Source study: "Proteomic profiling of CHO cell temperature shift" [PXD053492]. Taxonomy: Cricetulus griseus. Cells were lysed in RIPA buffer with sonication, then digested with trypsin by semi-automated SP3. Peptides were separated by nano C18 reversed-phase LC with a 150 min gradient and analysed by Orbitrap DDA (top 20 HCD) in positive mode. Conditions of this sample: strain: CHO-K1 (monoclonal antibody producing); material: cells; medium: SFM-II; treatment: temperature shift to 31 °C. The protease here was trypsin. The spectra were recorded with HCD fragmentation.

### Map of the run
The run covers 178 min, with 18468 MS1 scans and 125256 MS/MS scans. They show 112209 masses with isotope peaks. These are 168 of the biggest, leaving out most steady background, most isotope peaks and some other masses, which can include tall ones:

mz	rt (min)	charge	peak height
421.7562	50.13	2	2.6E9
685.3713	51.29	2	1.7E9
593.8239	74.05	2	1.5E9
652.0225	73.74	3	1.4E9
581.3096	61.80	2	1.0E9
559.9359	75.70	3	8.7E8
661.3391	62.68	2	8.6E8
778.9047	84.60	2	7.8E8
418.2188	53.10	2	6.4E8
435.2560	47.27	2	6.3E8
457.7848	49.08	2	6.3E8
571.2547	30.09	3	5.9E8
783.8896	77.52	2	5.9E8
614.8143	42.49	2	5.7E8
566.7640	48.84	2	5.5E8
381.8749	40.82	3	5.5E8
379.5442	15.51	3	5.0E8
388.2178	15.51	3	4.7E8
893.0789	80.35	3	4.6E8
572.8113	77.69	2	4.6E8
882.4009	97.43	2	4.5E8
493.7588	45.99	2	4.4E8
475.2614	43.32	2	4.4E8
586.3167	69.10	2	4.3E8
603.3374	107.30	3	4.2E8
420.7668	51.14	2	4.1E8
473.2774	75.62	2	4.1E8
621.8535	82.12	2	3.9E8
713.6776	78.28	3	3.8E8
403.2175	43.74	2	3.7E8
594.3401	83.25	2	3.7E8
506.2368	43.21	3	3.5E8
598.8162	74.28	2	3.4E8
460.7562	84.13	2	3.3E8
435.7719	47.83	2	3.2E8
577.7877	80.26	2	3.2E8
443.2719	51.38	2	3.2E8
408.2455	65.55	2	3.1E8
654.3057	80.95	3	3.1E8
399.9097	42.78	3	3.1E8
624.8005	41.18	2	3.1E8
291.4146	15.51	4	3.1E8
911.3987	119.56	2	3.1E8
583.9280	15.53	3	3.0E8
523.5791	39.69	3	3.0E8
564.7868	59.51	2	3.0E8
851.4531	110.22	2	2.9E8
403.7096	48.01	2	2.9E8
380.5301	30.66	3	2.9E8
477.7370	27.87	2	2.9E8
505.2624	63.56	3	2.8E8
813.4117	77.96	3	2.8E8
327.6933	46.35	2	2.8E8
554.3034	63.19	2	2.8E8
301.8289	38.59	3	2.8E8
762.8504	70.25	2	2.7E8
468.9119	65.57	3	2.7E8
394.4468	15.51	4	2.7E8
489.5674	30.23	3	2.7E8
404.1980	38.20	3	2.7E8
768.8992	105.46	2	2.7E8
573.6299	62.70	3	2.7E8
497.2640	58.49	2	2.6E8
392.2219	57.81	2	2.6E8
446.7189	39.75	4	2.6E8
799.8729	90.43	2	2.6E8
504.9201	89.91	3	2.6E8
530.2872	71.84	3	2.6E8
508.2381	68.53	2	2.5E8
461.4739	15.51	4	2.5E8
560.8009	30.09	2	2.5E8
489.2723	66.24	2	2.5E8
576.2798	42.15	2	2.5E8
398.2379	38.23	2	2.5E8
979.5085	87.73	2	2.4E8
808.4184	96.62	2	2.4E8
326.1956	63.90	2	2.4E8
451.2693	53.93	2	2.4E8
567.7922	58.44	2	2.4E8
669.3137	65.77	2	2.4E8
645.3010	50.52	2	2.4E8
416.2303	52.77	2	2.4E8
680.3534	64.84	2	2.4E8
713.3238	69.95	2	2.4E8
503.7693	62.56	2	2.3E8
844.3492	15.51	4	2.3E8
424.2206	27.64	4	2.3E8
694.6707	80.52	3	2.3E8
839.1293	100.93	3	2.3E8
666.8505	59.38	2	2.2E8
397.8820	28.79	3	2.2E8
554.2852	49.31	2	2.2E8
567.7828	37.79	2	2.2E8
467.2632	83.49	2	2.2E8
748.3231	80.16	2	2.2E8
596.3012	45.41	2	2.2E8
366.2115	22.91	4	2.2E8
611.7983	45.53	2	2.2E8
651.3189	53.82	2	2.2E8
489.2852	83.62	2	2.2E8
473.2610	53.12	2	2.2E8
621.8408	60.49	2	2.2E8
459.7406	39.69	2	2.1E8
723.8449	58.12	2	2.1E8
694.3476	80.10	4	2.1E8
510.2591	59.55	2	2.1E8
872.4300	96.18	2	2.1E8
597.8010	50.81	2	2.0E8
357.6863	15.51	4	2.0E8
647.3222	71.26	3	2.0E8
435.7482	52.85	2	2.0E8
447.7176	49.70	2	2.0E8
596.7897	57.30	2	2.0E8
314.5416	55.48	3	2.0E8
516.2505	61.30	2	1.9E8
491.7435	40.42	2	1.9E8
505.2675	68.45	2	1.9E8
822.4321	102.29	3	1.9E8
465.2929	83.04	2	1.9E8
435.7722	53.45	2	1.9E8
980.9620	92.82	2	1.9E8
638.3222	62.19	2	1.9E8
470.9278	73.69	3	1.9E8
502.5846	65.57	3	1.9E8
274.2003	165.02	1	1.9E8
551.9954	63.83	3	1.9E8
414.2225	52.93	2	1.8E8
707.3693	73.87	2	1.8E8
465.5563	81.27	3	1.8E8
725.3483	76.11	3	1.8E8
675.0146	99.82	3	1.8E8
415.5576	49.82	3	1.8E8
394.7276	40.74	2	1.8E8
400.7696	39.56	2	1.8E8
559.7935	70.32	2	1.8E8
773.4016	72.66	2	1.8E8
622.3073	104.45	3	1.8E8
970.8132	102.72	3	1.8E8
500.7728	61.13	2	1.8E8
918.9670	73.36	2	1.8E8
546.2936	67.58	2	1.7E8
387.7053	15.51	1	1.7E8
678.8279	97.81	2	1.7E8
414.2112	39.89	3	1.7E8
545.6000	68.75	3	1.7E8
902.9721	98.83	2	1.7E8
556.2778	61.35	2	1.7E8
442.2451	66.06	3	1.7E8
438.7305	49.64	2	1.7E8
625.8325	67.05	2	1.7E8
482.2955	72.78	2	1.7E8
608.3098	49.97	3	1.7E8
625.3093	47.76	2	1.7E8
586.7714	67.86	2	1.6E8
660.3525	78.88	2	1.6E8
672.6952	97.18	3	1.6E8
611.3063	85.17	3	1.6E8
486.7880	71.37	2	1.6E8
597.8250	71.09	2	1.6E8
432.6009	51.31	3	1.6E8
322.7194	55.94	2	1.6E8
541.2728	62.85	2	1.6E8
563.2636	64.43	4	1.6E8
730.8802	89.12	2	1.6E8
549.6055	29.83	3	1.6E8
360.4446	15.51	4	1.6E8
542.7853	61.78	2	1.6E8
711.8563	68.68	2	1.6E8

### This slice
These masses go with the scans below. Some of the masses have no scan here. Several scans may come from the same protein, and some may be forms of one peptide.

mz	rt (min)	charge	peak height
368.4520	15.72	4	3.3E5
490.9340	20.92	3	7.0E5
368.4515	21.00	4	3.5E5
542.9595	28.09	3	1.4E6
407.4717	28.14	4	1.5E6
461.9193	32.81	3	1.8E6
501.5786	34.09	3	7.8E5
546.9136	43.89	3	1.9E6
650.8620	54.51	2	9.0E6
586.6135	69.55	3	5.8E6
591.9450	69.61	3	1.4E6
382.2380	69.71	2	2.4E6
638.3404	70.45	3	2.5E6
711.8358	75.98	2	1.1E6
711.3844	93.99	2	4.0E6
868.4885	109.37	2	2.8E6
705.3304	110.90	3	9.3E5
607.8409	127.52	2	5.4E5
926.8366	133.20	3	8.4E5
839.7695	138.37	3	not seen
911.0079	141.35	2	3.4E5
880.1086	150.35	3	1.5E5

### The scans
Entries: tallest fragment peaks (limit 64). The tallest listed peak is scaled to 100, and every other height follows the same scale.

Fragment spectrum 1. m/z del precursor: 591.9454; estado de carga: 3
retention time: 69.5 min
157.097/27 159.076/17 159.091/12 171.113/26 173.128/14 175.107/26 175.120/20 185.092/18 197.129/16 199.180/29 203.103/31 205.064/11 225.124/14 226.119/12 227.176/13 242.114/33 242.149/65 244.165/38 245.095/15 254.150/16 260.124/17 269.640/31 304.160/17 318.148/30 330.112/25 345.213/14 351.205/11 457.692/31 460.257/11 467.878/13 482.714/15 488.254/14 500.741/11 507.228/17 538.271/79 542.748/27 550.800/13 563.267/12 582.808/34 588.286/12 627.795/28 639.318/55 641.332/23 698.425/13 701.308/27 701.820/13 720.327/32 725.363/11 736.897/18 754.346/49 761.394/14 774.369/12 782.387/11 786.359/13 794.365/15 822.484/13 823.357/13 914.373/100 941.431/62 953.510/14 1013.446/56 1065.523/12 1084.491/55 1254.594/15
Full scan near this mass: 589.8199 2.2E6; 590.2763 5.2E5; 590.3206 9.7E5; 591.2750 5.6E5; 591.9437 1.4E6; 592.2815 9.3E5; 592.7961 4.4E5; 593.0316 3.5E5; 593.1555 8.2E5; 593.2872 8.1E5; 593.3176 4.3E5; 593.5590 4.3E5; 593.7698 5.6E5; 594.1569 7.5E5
Hits:
- TTGLM[+15.9949]GLAVC[+57.0215]DTPHER	firm, 99%
From: NADH dehydrogenase [ubiquinone] 1 alpha subcomplex subunit 5 (Ndufa5, A0A8C2LLA0)
Fragment annotation: 914.37 -> y7, 538.27 -> y4, 242.15 -> int(GLA), 1013.45 -> y8, 639.32 -> y5, 1084.49 -> y9, 754.35 -> y6, 242.11 -> b3-H2O, 203.10 -> b2, 269.64 -> y4++, 457.69 -> y7++, 318.15 -> int(GLM[+15.9949]), 627.80 -> y11++, 542.75 -> y9++, 701.31 -> y12++, 171.11 -> int(GL), 175.11 -> a2, 175.12 -> y1, 185.09 -> b2-H2O, 304.16 -> y2, 507.23 -> y8++, 159.08 -> int(TG), 260.12 -> b3, 1254.59 -> y11, 761.39 -> b8, 786.36 -> y14++, 205.06 -> int(M[+15.9949]G)

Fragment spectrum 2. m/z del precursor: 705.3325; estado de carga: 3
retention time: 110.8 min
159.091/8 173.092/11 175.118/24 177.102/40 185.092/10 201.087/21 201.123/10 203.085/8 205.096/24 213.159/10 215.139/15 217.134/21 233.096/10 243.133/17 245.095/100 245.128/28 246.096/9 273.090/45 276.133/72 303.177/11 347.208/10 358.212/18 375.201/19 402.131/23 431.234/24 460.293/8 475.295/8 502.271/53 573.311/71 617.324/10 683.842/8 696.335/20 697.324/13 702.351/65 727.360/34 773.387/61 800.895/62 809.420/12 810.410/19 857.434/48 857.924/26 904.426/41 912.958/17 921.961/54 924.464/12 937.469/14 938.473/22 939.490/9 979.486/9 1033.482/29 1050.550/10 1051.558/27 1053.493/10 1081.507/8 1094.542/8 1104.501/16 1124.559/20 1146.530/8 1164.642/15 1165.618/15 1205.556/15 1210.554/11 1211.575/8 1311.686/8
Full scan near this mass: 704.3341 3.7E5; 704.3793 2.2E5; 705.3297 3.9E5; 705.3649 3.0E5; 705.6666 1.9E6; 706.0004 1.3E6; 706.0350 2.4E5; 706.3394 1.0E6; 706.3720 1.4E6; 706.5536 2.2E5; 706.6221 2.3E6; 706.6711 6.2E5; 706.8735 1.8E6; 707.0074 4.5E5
Hits:
- GFAVLEYETAEMAEAAQQR	firm, 99%
From: Ribonucleoprotein PTB-binding 1 (I79_005885, G3H6D0)
Fragment annotation: 276.13 -> b3, 573.31 -> y5, 702.35 -> y6, 773.39 -> y7, 502.27 -> y4, 904.43 -> y8, 177.10 -> a2, 1033.48 -> y9, 431.23 -> y3, 205.10 -> b2, 175.12 -> y1, 375.20 -> b4, 1104.50 -> y10, 1205.56 -> y11, 1210.55 -> b11, 303.18 -> y2, 347.21 -> a4, 617.32 -> b6, 1081.51 -> b10

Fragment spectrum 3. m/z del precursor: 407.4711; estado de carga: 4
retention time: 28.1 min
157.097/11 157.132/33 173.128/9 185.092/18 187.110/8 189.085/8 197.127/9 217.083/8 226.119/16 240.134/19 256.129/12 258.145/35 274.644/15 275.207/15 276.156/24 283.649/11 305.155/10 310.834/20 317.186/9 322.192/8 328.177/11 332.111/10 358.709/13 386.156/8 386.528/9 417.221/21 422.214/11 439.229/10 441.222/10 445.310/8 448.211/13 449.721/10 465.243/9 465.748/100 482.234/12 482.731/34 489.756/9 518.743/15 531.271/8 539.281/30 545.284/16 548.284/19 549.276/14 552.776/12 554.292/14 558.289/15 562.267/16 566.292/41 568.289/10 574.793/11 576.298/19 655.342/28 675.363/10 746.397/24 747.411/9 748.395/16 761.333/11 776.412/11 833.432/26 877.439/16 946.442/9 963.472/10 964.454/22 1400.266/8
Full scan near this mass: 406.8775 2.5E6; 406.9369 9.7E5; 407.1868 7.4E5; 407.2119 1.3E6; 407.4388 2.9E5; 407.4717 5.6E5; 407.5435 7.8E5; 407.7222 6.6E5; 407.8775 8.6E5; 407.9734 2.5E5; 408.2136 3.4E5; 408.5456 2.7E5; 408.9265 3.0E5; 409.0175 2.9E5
Hits:
- EKPQTLPSAVKGDEK	firm, 99%
From: Nuclear inhibitor of protein phosphatase 1 (Ppp1r8, G3H203)
Fragment annotation: 465.75 -> y9++, 566.29 -> b5-H2O, 258.15 -> b2, 833.43 -> y8, 746.40 -> y7, 276.16 -> y2, 417.22 -> y8++, 310.83 -> y9+++, 576.30 -> y5, 240.13 -> b2-H2O, 558.29 -> y5-H2O, 256.13 -> int(PSA), 283.65 -> b5-H2O++, 675.36 -> y6, 465.24 -> b4-H2O

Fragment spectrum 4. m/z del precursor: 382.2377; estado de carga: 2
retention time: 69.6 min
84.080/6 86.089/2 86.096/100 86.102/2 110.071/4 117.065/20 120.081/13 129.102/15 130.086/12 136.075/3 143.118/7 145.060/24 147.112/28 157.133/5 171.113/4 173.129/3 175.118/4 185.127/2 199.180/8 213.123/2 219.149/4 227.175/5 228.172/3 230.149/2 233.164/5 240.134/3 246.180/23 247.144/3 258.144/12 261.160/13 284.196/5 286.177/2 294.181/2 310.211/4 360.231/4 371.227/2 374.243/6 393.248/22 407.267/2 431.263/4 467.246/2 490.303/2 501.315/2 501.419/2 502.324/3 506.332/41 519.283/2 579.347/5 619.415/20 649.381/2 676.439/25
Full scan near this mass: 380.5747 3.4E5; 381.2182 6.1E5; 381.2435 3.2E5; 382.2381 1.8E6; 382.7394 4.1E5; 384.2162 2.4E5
Hits:
- SGLLFVK	firm, 99%
From: Ribonuclease H2 subunit B (Rnaseh2b, A0A061IKH0)
Fragment annotation: 86.10 -> imm(L/I), 506.33 -> y4, 147.11 -> y1, 676.44 -> y6, 145.06 -> b2, 246.18 -> y2, 393.25 -> y3, 619.42 -> y5, 117.07 -> a2, 129.10 -> y1-H2O, 120.08 -> imm(F), 261.16 -> int(LF), 258.14 -> b3, 130.09 -> y1-NH3, 199.18 -> int(LL-CO), 143.12 -> int(GL-CO), 84.08 -> imm(K-NH3), 374.24 -> int(LLF), 284.20 -> int(GLL), 233.16 -> int(LF-CO), 227.18 -> int(LL), 431.26 -> int(GLLF), 219.15 -> int(FV-CO), 310.21 -> y5++, 171.11 -> int(GL), 247.14 -> int(FV), 240.13 -> b3-H2O, 228.17 -> y2-H2O, 371.23 -> b4, 230.15 -> a3

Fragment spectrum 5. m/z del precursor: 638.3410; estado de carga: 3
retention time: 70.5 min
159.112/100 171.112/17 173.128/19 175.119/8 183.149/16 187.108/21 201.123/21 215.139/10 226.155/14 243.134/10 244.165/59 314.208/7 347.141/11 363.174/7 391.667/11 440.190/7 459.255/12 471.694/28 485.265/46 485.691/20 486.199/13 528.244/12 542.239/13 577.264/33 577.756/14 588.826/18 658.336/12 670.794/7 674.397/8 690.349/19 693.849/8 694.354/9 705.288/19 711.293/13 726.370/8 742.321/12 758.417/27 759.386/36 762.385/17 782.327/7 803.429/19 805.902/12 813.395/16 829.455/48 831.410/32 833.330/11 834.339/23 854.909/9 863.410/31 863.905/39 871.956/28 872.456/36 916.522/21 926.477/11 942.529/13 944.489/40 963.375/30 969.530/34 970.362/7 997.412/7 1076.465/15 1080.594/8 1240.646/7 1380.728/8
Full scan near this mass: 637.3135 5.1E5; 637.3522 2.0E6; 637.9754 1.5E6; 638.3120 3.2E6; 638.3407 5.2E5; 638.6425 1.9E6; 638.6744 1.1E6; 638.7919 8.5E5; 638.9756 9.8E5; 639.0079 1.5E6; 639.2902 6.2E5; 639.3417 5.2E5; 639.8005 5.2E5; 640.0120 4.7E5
Hits:
- AVAGPHPGGSLPLTDEGLPK	good, 90%
From: NADH dehydrogenase [ubiquinone] flavoprotein 3, mitochondrial (Ndufv3, G3HLE5)
Fragment annotation: 244.17 -> y2, 485.27 -> y9++, 944.49 -> b11, 759.39 -> y7, 872.46 -> y8, 969.53 -> y9, 831.41 -> b10, 871.96 -> y18++, 171.11 -> b2, 813.40 -> b10-H2O, 226.16 -> y2-H2O, 658.34 -> y6, 926.48 -> b11-H2O, 726.37 -> b9-H2O, 1380.73 -> y14, 363.17 -> int(AGPH)

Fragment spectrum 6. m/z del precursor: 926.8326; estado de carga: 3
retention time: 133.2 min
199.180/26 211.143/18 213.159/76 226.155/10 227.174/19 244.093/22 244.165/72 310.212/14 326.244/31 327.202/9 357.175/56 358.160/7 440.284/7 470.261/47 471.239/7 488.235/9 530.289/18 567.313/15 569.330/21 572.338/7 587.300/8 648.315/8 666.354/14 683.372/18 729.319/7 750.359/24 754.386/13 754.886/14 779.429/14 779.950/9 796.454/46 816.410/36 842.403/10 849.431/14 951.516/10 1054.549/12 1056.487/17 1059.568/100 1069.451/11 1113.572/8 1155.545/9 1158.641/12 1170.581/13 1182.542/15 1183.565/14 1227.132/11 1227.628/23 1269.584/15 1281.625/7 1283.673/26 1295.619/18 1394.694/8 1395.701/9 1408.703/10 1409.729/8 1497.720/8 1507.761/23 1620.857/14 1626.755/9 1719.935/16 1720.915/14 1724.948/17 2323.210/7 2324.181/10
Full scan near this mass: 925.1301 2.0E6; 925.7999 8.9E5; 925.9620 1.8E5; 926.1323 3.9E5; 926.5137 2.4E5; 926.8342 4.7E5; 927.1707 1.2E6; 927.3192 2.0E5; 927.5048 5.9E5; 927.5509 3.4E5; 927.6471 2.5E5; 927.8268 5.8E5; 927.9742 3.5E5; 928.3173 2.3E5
Hits:
- IVLLDESFHPLNELVPLVYVEDPK	firm, 99%
From: Alpha-2-macroglobulin (A2M, Q7SIH1, Bos taurus), a common contaminant
Fragment annotation: 1059.57 -> y9, 213.16 -> b2, 244.17 -> y2, 357.18 -> int(LNE), 470.26 -> int(LNEL), 326.24 -> b3, 1283.67 -> y22++, 199.18 -> int(LL-CO), 750.36 -> y6, 1227.63 -> y21++ isotope, 1507.76 -> b13, 244.09 -> int(NE), 227.17 -> int(LL), 211.14 -> int(PL), 530.29 -> y9++, 1724.95 -> y15, 1719.94 -> b15, 567.31 -> int(PLNEL), 310.21 -> int(LVP), 849.43 -> y7, 754.89 -> b13++ isotope, 1620.86 -> b14, 1170.58 -> y20++, 754.39 -> b13++, 1054.55 -> b9, 1158.64 -> y10, 1227.13 -> y21++, 226.16 -> y2-H2O, 488.24 -> y4, 587.30 -> y5, 358.16 -> int(LDE), 572.34 -> int(PLVYV)

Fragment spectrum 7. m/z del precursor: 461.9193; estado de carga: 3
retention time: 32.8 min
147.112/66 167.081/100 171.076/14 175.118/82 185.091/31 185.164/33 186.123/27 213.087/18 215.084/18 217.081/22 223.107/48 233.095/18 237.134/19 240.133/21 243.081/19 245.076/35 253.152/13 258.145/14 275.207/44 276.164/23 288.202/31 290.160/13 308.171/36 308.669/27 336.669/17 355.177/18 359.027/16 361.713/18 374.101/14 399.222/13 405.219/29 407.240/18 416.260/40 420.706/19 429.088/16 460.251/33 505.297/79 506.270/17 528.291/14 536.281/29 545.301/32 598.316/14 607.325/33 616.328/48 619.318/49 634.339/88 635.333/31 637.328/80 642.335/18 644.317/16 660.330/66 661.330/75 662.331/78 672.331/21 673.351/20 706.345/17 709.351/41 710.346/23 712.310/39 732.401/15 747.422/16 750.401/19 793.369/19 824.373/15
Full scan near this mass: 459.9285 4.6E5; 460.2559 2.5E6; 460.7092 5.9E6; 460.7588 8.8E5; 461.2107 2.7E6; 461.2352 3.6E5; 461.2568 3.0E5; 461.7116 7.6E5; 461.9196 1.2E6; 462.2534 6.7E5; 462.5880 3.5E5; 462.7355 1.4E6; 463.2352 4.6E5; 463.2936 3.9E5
Hits:
- GIHVETLETEKK	firm, 99%
From: Poly(A)-specific ribonuclease PARN (Parn, A0A9J7GF52)
Fragment annotation: 634.34 -> y5, 637.33 -> b6, 505.30 -> y4, 147.11 -> y1, 619.32 -> b11++, 616.33 -> y5-H2O, 275.21 -> y2, 308.17 -> b3, 607.33 -> y10++, 405.22 -> y10+++, 536.28 -> b5, 308.67 -> y5-H2O++, 407.24 -> b4, 747.42 -> y6, 732.40 -> b7-H2O, 598.32 -> y10-H2O++, 253.15 -> y4++, 290.16 -> b3-H2O

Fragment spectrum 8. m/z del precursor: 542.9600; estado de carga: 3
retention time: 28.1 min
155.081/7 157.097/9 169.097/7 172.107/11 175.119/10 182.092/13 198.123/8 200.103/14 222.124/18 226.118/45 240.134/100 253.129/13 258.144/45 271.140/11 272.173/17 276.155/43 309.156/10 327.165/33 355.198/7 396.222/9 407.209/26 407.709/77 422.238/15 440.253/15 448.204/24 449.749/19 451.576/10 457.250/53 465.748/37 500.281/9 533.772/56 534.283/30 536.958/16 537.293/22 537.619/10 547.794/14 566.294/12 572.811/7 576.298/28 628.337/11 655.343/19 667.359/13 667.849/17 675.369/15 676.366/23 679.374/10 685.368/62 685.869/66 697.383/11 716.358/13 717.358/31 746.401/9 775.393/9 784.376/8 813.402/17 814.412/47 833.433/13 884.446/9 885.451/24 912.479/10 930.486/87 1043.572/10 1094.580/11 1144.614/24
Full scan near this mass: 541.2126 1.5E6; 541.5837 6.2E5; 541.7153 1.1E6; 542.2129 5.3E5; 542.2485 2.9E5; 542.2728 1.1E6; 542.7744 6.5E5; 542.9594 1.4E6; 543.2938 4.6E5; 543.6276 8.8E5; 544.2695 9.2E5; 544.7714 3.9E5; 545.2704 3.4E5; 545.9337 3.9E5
Same neutral mass as scan 3, in a different charge state and at about the same time. Shared peaks include that scan's b2, y2, y5, y6, y7, y8 and y9++.
Hits:
- EKPQTLPSAVKGDEK	firm, 99%
From: Nuclear inhibitor of protein phosphatase 1 (Ppp1r8, G3H203)
Fragment annotation: 240.13 -> b2-H2O, 930.49 -> y9, 685.87 -> y13++ isotope, 685.37 -> y13++, 457.25 -> y13+++, 258.14 -> b2, 226.12 -> int(PQ), 276.16 -> y2, 465.75 -> y9++, 327.17 -> int(PQT), 576.30 -> y5, 448.20 -> y4, 1144.61 -> y11, 676.37 -> b13++, 537.29 -> precursor-H2O+++ isotope, 667.85 -> b13-NH3++, 536.96 -> precursor-H2O+++, 440.25 -> int(PQTL), 675.37 -> y6, 833.43 -> y8, 667.36 -> b13-H2O++, 566.29 -> b5-H2O, 628.34 -> y12-NH3++, 697.38 -> b6, 679.37 -> b6-H2O, 912.48 -> y9-H2O, 309.16 -> int(PQT-H2O), 1043.57 -> y10, 746.40 -> y7, 198.12 -> int(PQ-CO), 572.81 -> y11++, 355.20 -> b3, 169.10 -> b3-H2O++

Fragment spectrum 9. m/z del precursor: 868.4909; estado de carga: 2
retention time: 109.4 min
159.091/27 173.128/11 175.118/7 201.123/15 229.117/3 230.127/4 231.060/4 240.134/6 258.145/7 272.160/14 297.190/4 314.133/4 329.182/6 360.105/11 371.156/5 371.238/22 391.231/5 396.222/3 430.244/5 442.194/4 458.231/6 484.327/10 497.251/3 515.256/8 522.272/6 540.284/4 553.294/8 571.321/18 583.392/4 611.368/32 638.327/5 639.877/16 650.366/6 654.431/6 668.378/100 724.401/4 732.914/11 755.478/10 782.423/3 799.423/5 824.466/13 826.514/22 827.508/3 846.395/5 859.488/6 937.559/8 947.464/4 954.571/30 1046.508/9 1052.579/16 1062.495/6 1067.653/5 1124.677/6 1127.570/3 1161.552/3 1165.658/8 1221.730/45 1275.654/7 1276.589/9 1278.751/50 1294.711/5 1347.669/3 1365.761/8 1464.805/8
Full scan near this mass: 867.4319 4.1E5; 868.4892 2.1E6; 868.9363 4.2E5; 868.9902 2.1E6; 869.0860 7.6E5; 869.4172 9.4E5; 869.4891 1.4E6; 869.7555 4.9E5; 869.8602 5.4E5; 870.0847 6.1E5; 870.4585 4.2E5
Hits:
- SLAWGPGLQATAVLPVR	firm, 99%
From: KDEL motif-containing protein 2 (Poglut3, A0A061I344)
Fragment annotation: 1278.75 -> y13, 1221.73 -> y12, 611.37 -> y12++, 954.57 -> y9, 159.09 -> imm(W), 371.24 -> y3, 826.51 -> y8, 639.88 -> y13++, 201.12 -> b2, 272.16 -> b3, 732.91 -> y14++, 173.13 -> a2, 755.48 -> y7, 484.33 -> y4, 515.26 -> b5, 937.56 -> y9-NH3, 1365.76 -> b14, 175.12 -> y1, 654.43 -> y6, 859.49 -> precursor-H2O++, 1124.68 -> y11, 1067.65 -> y10, 583.39 -> y5, 724.40 -> y14-NH3++, 497.25 -> b5-H2O, 782.42 -> b8, 396.22 -> int(PGLQ)
Likely interfering peptide: LGSIAEIDLGVPPPVMK/2 at m/z 868.48, with 258.15 -> b3, 668.38 -> y6, 799.42 -> b8, 824.47 -> y8, 1052.58 -> y10, 1165.66 -> y11, 1294.71 -> y12

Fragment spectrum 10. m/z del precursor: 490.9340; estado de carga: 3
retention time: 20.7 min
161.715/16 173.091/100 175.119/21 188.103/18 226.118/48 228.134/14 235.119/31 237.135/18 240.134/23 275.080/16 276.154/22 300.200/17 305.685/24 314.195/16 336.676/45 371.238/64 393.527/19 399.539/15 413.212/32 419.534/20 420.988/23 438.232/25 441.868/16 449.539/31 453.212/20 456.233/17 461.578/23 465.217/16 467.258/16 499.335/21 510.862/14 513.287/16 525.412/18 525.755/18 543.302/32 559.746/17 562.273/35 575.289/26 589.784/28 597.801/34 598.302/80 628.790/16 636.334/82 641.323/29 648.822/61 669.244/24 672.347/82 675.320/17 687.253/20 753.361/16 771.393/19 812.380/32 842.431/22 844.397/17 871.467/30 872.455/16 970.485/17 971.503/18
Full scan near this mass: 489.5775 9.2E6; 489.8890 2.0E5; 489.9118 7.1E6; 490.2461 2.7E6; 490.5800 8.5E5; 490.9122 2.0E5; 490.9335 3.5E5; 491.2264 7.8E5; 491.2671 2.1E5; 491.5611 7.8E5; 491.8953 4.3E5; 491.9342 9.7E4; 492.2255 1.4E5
Hits:
- AKGETLEDQKPVR	firm, 99%
From: NADH dehydrogenase [ubiquinone] flavoprotein 3, mitochondrial (Ndufv3, G3HLE5)
Fragment annotation: 636.33 -> y11++, 371.24 -> y3, 543.30 -> y9++, 871.47 -> y7, 305.69 -> y5-NH3++, 240.13 -> b3-NH3, 175.12 -> y1, 499.34 -> y4, 844.40 -> b8, 467.26 -> y12+++, 314.20 -> y5++
Likely interfering peptide: NTHC[+57.0215]SSLPHYQK/3 at m/z 491.23, with 438.23 -> y3, 575.29 -> y4, 672.35 -> y5, 687.25 -> b6

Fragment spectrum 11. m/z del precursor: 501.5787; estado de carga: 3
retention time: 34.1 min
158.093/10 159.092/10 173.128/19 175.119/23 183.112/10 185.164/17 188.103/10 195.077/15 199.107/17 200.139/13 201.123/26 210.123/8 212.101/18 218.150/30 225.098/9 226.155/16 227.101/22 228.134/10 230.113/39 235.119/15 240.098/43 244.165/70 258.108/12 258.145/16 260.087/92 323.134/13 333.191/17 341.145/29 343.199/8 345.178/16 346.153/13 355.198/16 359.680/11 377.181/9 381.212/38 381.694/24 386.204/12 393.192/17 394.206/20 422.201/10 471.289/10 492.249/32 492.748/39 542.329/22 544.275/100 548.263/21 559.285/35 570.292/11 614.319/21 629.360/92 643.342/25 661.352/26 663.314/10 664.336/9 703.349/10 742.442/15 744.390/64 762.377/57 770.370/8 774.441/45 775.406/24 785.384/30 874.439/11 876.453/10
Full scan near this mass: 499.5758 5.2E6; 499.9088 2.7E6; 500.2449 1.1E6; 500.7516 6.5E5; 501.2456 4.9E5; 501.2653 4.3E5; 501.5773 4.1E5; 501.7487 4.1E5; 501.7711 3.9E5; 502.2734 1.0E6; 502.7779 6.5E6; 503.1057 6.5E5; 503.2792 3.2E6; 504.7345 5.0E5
Hits:
- HPEPKEPEPEWK	good, 90%
From: NADH dehydrogenase [ubiquinone] flavoprotein 3, mitochondrial (Ndufv3, G3HLE5)
Fragment annotation: 559.29 -> y4, 785.38 -> y6, 333.19 -> y2, 393.19 -> y6++, 235.12 -> b2, 346.15 -> b3-H2O, 359.68 -> b6++, 570.29 -> y9++, 159.09 -> imm(W)

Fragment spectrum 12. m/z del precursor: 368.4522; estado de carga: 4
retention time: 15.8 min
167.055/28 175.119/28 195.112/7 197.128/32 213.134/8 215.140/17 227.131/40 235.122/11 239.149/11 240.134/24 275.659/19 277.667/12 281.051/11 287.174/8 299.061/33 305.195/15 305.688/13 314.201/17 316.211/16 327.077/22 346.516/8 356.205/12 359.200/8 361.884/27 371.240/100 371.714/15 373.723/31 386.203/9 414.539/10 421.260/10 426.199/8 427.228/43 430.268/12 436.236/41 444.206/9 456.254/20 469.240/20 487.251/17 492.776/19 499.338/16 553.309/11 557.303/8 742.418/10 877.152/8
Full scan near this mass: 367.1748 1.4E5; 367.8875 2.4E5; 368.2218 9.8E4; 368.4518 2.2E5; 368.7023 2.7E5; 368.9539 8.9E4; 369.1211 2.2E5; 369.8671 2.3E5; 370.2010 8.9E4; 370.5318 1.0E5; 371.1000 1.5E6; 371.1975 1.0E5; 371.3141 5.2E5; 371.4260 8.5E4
Same neutral mass as scan 10, at another charge, but 5 min earlier. The peaks in common include that scan's y1, y3, y4 and y5++.
Hits:
- AKGETLEDQKPVR	firm, 99%
From: NADH dehydrogenase [ubiquinone] flavoprotein 3, mitochondrial (Ndufv3, G3HLE5)
Fragment annotation: 371.24 -> y3, 427.23 -> y7-H2O++, 436.24 -> y7++, 197.13 -> int(PV), 175.12 -> y1, 240.13 -> b3-NH3, 469.24 -> b5-H2O, 492.78 -> y8++, 487.25 -> b5, 215.14 -> int(TL), 314.20 -> y5++, 499.34 -> y4, 371.71 -> y6++, 305.69 -> y5-NH3++, 235.12 -> b5-H2O++, 239.15 -> b3-H2O, 742.42 -> y6, 386.20 -> b4

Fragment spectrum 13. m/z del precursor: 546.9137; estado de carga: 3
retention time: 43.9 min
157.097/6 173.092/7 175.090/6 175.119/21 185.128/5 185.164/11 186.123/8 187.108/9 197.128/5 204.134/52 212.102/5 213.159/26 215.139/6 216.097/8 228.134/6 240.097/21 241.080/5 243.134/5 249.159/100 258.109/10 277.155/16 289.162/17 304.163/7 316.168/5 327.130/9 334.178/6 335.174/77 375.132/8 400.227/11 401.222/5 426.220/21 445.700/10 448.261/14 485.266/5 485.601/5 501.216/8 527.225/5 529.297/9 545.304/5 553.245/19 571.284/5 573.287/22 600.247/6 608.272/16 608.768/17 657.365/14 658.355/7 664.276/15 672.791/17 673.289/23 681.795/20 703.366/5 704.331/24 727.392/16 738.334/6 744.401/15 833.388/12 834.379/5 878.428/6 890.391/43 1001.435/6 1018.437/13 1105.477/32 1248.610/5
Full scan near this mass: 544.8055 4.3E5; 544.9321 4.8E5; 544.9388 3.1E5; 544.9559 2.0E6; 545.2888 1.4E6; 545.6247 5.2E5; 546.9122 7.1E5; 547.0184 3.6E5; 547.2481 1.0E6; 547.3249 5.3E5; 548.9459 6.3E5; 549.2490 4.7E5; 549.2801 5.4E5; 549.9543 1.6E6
Hits:
- YIEQSQGEMFHNR	firm, 99%
From: Protein O-glucosyltransferase 1 (H671_4g13180, A0A061I158)
Fragment annotation: 249.16 -> a2, 890.39 -> y7, 1105.48 -> y9, 704.33 -> y5, 673.29 -> y11-NH3++, 573.29 -> y4, 240.10 -> int(EQ-H2O), 175.12 -> y1, 426.22 -> y3, 681.80 -> y11++, 553.25 -> y9++, 608.77 -> y10-NH3++, 289.16 -> y2, 672.79 -> y11-H2O++, 277.16 -> b2, 608.27 -> y10-H2O++, 1018.44 -> y8, 258.11 -> int(EQ), 445.70 -> y7++, 216.10 -> int(QS), 501.22 -> y8-NH3++, 738.33 -> y12++, 215.14 -> int(IE-CO), 1001.44 -> y8-NH3, 243.13 -> int(IE)

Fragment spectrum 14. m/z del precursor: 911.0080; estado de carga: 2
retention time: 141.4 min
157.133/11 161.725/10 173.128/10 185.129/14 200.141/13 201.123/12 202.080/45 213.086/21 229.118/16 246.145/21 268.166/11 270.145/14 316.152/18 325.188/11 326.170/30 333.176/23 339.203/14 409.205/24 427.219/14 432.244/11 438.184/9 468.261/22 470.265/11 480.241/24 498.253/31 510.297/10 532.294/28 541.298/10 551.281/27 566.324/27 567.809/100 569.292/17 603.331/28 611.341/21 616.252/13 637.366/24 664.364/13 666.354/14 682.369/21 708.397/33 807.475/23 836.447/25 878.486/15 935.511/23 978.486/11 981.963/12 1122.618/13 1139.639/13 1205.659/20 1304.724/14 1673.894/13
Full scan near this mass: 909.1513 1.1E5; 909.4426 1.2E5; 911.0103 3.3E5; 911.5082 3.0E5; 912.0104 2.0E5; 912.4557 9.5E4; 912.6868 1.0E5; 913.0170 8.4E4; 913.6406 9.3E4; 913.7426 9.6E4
Hits:
- AIPDLTAPVAAVQAAVSNL	good, 90%
From: Vinculin (Vcl, A0A8C2MQX8)
Fragment annotation: 498.25 -> int(PDLTA), 326.17 -> int(IPD), 333.18 -> y3, 611.34 -> b6, 246.15 -> y2, 682.37 -> b7, 316.15 -> y3-NH3, 229.12 -> y2-NH3, 878.49 -> b9, 339.20 -> int(APVA), 185.13 -> b2, 270.15 -> int(TAP), 427.22 -> int(PDLT), 1122.62 -> y12-NH3, 664.36 -> b7-H2O, 1139.64 -> y12, 432.24 -> y4, 157.13 -> a2, 268.17 -> int(APV), 510.30 -> b5

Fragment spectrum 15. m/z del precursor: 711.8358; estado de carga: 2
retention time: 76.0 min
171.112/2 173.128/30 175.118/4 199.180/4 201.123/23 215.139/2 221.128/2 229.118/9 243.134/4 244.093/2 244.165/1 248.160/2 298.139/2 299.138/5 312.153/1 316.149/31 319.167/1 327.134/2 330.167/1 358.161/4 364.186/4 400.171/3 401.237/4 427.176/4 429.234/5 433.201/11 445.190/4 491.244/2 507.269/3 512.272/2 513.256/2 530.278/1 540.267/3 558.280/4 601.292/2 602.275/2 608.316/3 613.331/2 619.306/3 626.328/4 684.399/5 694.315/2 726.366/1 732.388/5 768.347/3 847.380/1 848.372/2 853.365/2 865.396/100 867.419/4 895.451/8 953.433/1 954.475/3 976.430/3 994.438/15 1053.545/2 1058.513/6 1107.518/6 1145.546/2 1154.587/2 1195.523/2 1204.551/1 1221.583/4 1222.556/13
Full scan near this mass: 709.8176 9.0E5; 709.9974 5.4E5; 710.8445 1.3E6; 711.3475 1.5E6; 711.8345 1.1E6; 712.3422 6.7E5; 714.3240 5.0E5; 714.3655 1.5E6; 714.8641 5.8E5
Hits:
- SLDLEPC[+57.0215]TGFQR	firm, 99%
From: Poly(A)-specific ribonuclease PARN (Parn, A0A9J7GF52)
Fragment annotation: 865.40 -> y7, 316.15 -> b3, 173.13 -> a2, 201.12 -> b2, 994.44 -> y8, 1222.56 -> y10, 433.20 -> y7++, 229.12 -> int(LD), 1107.52 -> y9, 429.23 -> b4, 243.13 -> int(LE), 358.16 -> int(DLE), 401.24 -> a4, 175.12 -> y1, 558.28 -> b5, 768.35 -> y6, 608.32 -> y5, 507.27 -> y4, 976.43 -> y8-H2O, 540.27 -> b5-H2O, 848.37 -> y7-NH3, 215.14 -> int(LE-CO), 298.14 -> b3-H2O, 847.38 -> y7-H2O, 530.28 -> a5, 1204.55 -> y10-H2O

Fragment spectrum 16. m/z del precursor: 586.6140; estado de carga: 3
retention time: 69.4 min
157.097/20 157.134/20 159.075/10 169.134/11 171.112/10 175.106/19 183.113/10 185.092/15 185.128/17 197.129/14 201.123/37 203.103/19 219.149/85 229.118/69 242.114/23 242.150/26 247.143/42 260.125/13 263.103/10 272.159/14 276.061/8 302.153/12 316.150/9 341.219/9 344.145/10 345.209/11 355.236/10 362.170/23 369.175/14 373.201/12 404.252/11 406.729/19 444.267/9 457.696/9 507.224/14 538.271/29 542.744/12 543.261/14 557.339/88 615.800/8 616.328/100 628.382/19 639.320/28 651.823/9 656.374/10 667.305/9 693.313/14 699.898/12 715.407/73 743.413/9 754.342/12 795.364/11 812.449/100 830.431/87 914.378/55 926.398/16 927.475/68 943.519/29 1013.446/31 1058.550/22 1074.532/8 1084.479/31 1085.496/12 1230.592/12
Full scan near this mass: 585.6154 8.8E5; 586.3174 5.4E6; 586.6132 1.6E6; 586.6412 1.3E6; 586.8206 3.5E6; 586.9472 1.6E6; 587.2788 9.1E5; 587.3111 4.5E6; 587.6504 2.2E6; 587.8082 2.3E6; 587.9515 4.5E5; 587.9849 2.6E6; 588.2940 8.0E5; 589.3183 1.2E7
Relative to scan 1, the neutral mass is about 15.99 Da lighter. The peaks in common include scan 1's y5, y6, y7, y7++, y8, y8++, y9 and y9++. Moved by the same mass, divided by the ion's charge: that scan's y12++ to 693.31.
Hits:
- TTGLMGLAVC[+57.0215]DTPHER	firm, 99%
From: NADH dehydrogenase [ubiquinone] 1 alpha subcomplex subunit 5 (Ndufa5, A0A8C2LLA0)
Fragment annotation: 914.38 -> y7, 1084.48 -> y9, 1013.45 -> y8, 538.27 -> y4, 639.32 -> y5, 242.15 -> int(GLA), 242.11 -> b3-H2O, 175.11 -> a2, 203.10 -> b2, 185.09 -> b2-H2O, 543.26 -> b6-H2O, 272.16 -> int(TGL), 507.22 -> y8++, 693.31 -> y12++, 260.13 -> b3, 542.74 -> y9++, 754.34 -> y6, 302.15 -> int(GLM), 373.20 -> b4, 345.21 -> a4, 341.22 -> int(GLAV), 457.70 -> y7++
Likely interfering peptide: LDIDSAPITAR/2 at m/z 586.32, with 229.12 -> b2, 557.34 -> y5, 715.41 -> y7, 830.43 -> y8, 943.52 -> y9, 1058.55 -> y10

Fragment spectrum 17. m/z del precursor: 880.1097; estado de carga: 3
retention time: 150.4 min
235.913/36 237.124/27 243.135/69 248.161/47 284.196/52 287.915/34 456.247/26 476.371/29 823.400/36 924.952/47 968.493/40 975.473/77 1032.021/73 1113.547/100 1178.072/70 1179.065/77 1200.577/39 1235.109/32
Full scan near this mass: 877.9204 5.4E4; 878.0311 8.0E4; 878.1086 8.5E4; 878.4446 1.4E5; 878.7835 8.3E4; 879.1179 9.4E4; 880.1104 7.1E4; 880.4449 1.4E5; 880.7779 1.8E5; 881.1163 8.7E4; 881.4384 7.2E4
Hits:
- GILEYLTVAEVVETMEDLVTYTK with a sodium ion in place of a proton (+21.982 Da); the site is not settled	tentative, 40%
- something unlisted	tentative, 60%
From: Vinculin (Vcl, A0A8C2MQX8), if the peptide is right
Fragment annotation: 1113.55 -> y19++, 975.47 -> y17++, 1032.02 -> y18++, 1178.07 -> y20++, 243.14 -> int(LE), 284.20 -> b3, 924.95 -> y16++, 248.16 -> y2, 968.49 -> y8, 1200.58 -> y10

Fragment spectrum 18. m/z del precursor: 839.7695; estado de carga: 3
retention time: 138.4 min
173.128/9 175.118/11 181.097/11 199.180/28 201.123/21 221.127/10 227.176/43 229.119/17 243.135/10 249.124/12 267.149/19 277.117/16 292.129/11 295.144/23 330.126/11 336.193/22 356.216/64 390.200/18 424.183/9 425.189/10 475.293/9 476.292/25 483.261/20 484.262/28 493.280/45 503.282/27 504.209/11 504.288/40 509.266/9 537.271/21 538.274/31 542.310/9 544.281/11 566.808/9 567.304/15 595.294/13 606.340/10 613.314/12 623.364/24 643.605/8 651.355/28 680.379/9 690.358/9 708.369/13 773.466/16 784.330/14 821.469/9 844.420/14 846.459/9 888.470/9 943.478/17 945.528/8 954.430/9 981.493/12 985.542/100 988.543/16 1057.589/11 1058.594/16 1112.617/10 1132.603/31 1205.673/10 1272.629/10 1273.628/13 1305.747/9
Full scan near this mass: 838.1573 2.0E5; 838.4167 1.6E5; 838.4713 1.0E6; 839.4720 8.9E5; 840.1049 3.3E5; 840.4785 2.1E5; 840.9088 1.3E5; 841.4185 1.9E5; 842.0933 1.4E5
Hits:
- YQPLDQVVVDDLFPDC[+57.0215]VLLLR	good, 90%
From: Ribonuclease H2 subunit B (Rnaseh2b, A0A061IKH0)
Fragment annotation: 985.54 -> y8, 493.28 -> y8++, 1132.60 -> y9, 484.26 -> b4-H2O, 623.36 -> y10++, 943.48 -> b8, 773.47 -> y6, 844.42 -> b7, 1273.63 -> b11 isotope, 175.12 -> y1, 330.13 -> int(VDD), 292.13 -> b2, 1272.63 -> b11, 566.81 -> y9++

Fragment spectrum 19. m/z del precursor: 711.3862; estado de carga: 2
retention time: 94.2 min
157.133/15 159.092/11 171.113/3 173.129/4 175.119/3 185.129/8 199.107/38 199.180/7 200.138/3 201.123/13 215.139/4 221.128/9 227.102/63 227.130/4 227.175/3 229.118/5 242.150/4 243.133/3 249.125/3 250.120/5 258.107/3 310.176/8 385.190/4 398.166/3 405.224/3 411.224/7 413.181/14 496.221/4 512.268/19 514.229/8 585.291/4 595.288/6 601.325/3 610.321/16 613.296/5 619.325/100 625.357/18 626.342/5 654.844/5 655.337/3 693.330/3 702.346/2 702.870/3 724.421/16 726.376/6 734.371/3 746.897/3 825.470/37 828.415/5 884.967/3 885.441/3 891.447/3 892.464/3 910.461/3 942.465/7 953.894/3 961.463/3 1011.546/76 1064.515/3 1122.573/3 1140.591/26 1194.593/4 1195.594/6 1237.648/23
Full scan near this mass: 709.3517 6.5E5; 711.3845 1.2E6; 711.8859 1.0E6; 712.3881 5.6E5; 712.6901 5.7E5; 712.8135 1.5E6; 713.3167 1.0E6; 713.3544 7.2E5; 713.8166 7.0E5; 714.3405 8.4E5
Hits:
- LAPEWTVITTYK	firm, 99%
From: NADH dehydrogenase [ubiquinone] flavoprotein 3, mitochondrial (Ndufv3, G3HLE5)
Fragment annotation: 619.33 -> y10++, 1011.55 -> b9, 227.10 -> int(PE), 199.11 -> int(PE-CO), 825.47 -> y7, 1140.59 -> y9, 1237.65 -> y10, 512.27 -> y4, 625.36 -> y5, 610.32 -> y10-H2O++, 724.42 -> y6, 157.13 -> a2, 413.18 -> int(PEW), 201.12 -> int(TV), 159.09 -> imm(W), 310.18 -> y2, 185.13 -> b2, 514.23 -> int(PEWT), 411.22 -> b4, 726.38 -> int(PEWTVI), 613.30 -> int(PEWTV), 654.84 -> y11++, 173.13 -> int(TV-CO), 215.14 -> int(IT), 1122.57 -> y9-H2O, 702.87 -> precursor-NH3++

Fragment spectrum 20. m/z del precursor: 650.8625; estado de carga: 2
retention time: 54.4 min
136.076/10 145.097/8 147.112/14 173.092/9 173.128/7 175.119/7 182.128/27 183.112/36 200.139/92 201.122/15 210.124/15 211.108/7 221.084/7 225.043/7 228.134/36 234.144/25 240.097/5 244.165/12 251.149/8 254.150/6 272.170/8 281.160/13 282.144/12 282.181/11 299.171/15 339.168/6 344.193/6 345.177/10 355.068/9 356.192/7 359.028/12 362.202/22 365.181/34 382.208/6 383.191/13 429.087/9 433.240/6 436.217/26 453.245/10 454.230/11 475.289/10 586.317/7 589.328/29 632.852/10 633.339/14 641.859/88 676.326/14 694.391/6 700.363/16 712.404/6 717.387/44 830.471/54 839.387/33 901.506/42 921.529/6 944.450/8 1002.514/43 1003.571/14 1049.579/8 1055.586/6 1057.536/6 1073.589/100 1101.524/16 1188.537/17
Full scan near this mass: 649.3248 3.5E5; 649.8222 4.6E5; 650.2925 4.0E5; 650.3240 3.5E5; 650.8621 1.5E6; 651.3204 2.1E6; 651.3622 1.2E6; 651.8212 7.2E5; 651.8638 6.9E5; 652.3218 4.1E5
Hits:
- QVATALQNLQSK	firm, 99%
From: Vinculin (Vcl, A0A8C2MQX8)
Fragment annotation: 1073.59 -> y10, 200.14 -> a2, 641.86 -> precursor-H2O++, 830.47 -> y7, 717.39 -> y6, 901.51 -> y8, 228.13 -> b2, 589.33 -> y5, 234.14 -> y2, 362.20 -> y3, 700.36 -> y6-NH3, 299.17 -> b3, 210.12 -> b2-H2O, 147.11 -> y1, 383.19 -> b4-NH3, 281.16 -> b3-H2O, 282.14 -> b3-NH3, 454.23 -> b5-NH3, 345.18 -> y3-NH3, 453.25 -> b5-H2O, 475.29 -> y4, 173.09 -> int(AT), 145.10 -> int(AT-CO), 1049.58 -> b10-H2O, 211.11 -> b2-NH3, 356.19 -> int(LQN), 1055.59 -> y10-H2O, 382.21 -> b4-H2O, 712.40 -> b7, 344.19 -> y3-H2O, 694.39 -> b7-H2O
Likely interfering peptide: ISVYYNEATGGK/2 at m/z 651.32, with 201.12 -> b2, 433.24 -> y5, 676.33 -> y7, 839.39 -> y8, 1101.52 -> y10

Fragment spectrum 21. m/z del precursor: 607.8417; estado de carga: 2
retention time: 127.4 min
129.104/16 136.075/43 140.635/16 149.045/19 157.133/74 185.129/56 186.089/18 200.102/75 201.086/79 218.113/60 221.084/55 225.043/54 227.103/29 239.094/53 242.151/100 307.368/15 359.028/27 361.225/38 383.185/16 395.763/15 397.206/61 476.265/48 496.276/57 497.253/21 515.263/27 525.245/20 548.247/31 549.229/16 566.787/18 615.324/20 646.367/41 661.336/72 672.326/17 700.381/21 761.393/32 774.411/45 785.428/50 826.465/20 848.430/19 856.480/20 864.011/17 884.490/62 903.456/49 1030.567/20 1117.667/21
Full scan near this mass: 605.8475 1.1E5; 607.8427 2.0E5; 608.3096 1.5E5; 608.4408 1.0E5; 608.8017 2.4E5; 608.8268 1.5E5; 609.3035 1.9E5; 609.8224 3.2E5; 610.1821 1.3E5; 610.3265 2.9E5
Hits:
- ALGFPEGLVIQA	firm, 99%
From: UV excision repair protein RAD23 (Rad23b, A0A8C2LWD6)
Fragment annotation: 242.15 -> b3, 201.09 -> y2-NH3, 200.10 -> y2-H2O, 157.13 -> a2, 884.49 -> b9, 397.21 -> int(PEGL), 218.11 -> y2, 496.28 -> int(PEGLV), 185.13 -> b2, 785.43 -> b8, 1030.57 -> y10, 615.32 -> b6, 826.47 -> y8, 672.33 -> b7

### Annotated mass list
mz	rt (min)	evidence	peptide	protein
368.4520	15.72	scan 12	AKGETLEDQKPVR	Ndufv3
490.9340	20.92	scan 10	AKGETLEDQKPVR	Ndufv3
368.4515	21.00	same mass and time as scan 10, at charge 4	AKGETLEDQKPVR	Ndufv3
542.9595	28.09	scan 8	EKPQTLPSAVKGDEK	Ppp1r8
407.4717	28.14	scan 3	EKPQTLPSAVKGDEK	Ppp1r8
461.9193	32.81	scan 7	GIHVETLETEKK	Parn
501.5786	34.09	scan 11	HPEPKEPEPEWK	Ndufv3
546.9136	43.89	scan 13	YIEQSQGEMFHNR	Protein O-glucosyltransferase 1 (A0A061I158)
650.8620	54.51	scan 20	QVATALQNLQSK	Vcl
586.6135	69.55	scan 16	TTGLMGLAVC[+57.0215]DTPHER	Ndufa5
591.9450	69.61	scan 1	TTGLM[+15.9949]GLAVC[+57.0215]DTPHER	Ndufa5
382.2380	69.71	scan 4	SGLLFVK	Rnaseh2b
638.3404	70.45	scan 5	AVAGPHPGGSLPLTDEGLPK	Ndufv3
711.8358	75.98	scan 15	SLDLEPC[+57.0215]TGFQR	Parn
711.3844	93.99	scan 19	LAPEWTVITTYK	Ndufv3
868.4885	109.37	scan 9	SLAWGPGLQATAVLPVR	Poglut3
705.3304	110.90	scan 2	GFAVLEYETAEMAEAAQQR	Ribonucleoprotein PTB-binding 1 (G3H6D0)
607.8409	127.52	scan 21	ALGFPEGLVIQA	Rad23b
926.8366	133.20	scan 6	IVLLDESFHPLNELVPLVYVEDPK	A2M of Bos taurus, a contaminant
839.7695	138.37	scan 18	YQPLDQVVVDDLFPDC[+57.0215]VLLLR	Rnaseh2b
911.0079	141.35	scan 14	AIPDLTAPVAAVQAAVSNL	Vcl
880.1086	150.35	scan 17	GILEYLTVAEVVETMEDLVTYTK with a sodium ion in place of a proton (+21.982 Da) (unlocalised) (only a guess)	Vcl, if the peptide is right

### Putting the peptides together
- Scans 4 and 18: 2 peptides of Ribonuclease H2 subunit B (Rnaseh2b, A0A061IKH0). These scans cover residues 32-38 and 109-129 of its 307 residues.
- Scans 5, 10, 11, 12 and 19: 4 peptides of NADH dehydrogenase [ubiquinone] flavoprotein 3, mitochondrial (Ndufv3, G3HLE5). These scans cover residues 94-113, 326-337, 361-373 and 425-436 of its 472 residues.
- Scans 7 and 15: 2 peptides of Poly(A)-specific ribonuclease PARN (Parn, A0A9J7GF52). These scans cover residues 192-203 and 217-228 of its 656 residues.
- Scans 14 and 20: 2 peptides of Vinculin (Vcl, A0A8C2MQX8). These scans cover residues 36-54 and 465-476 of its 1134 residues. Scan 17 may belong here too.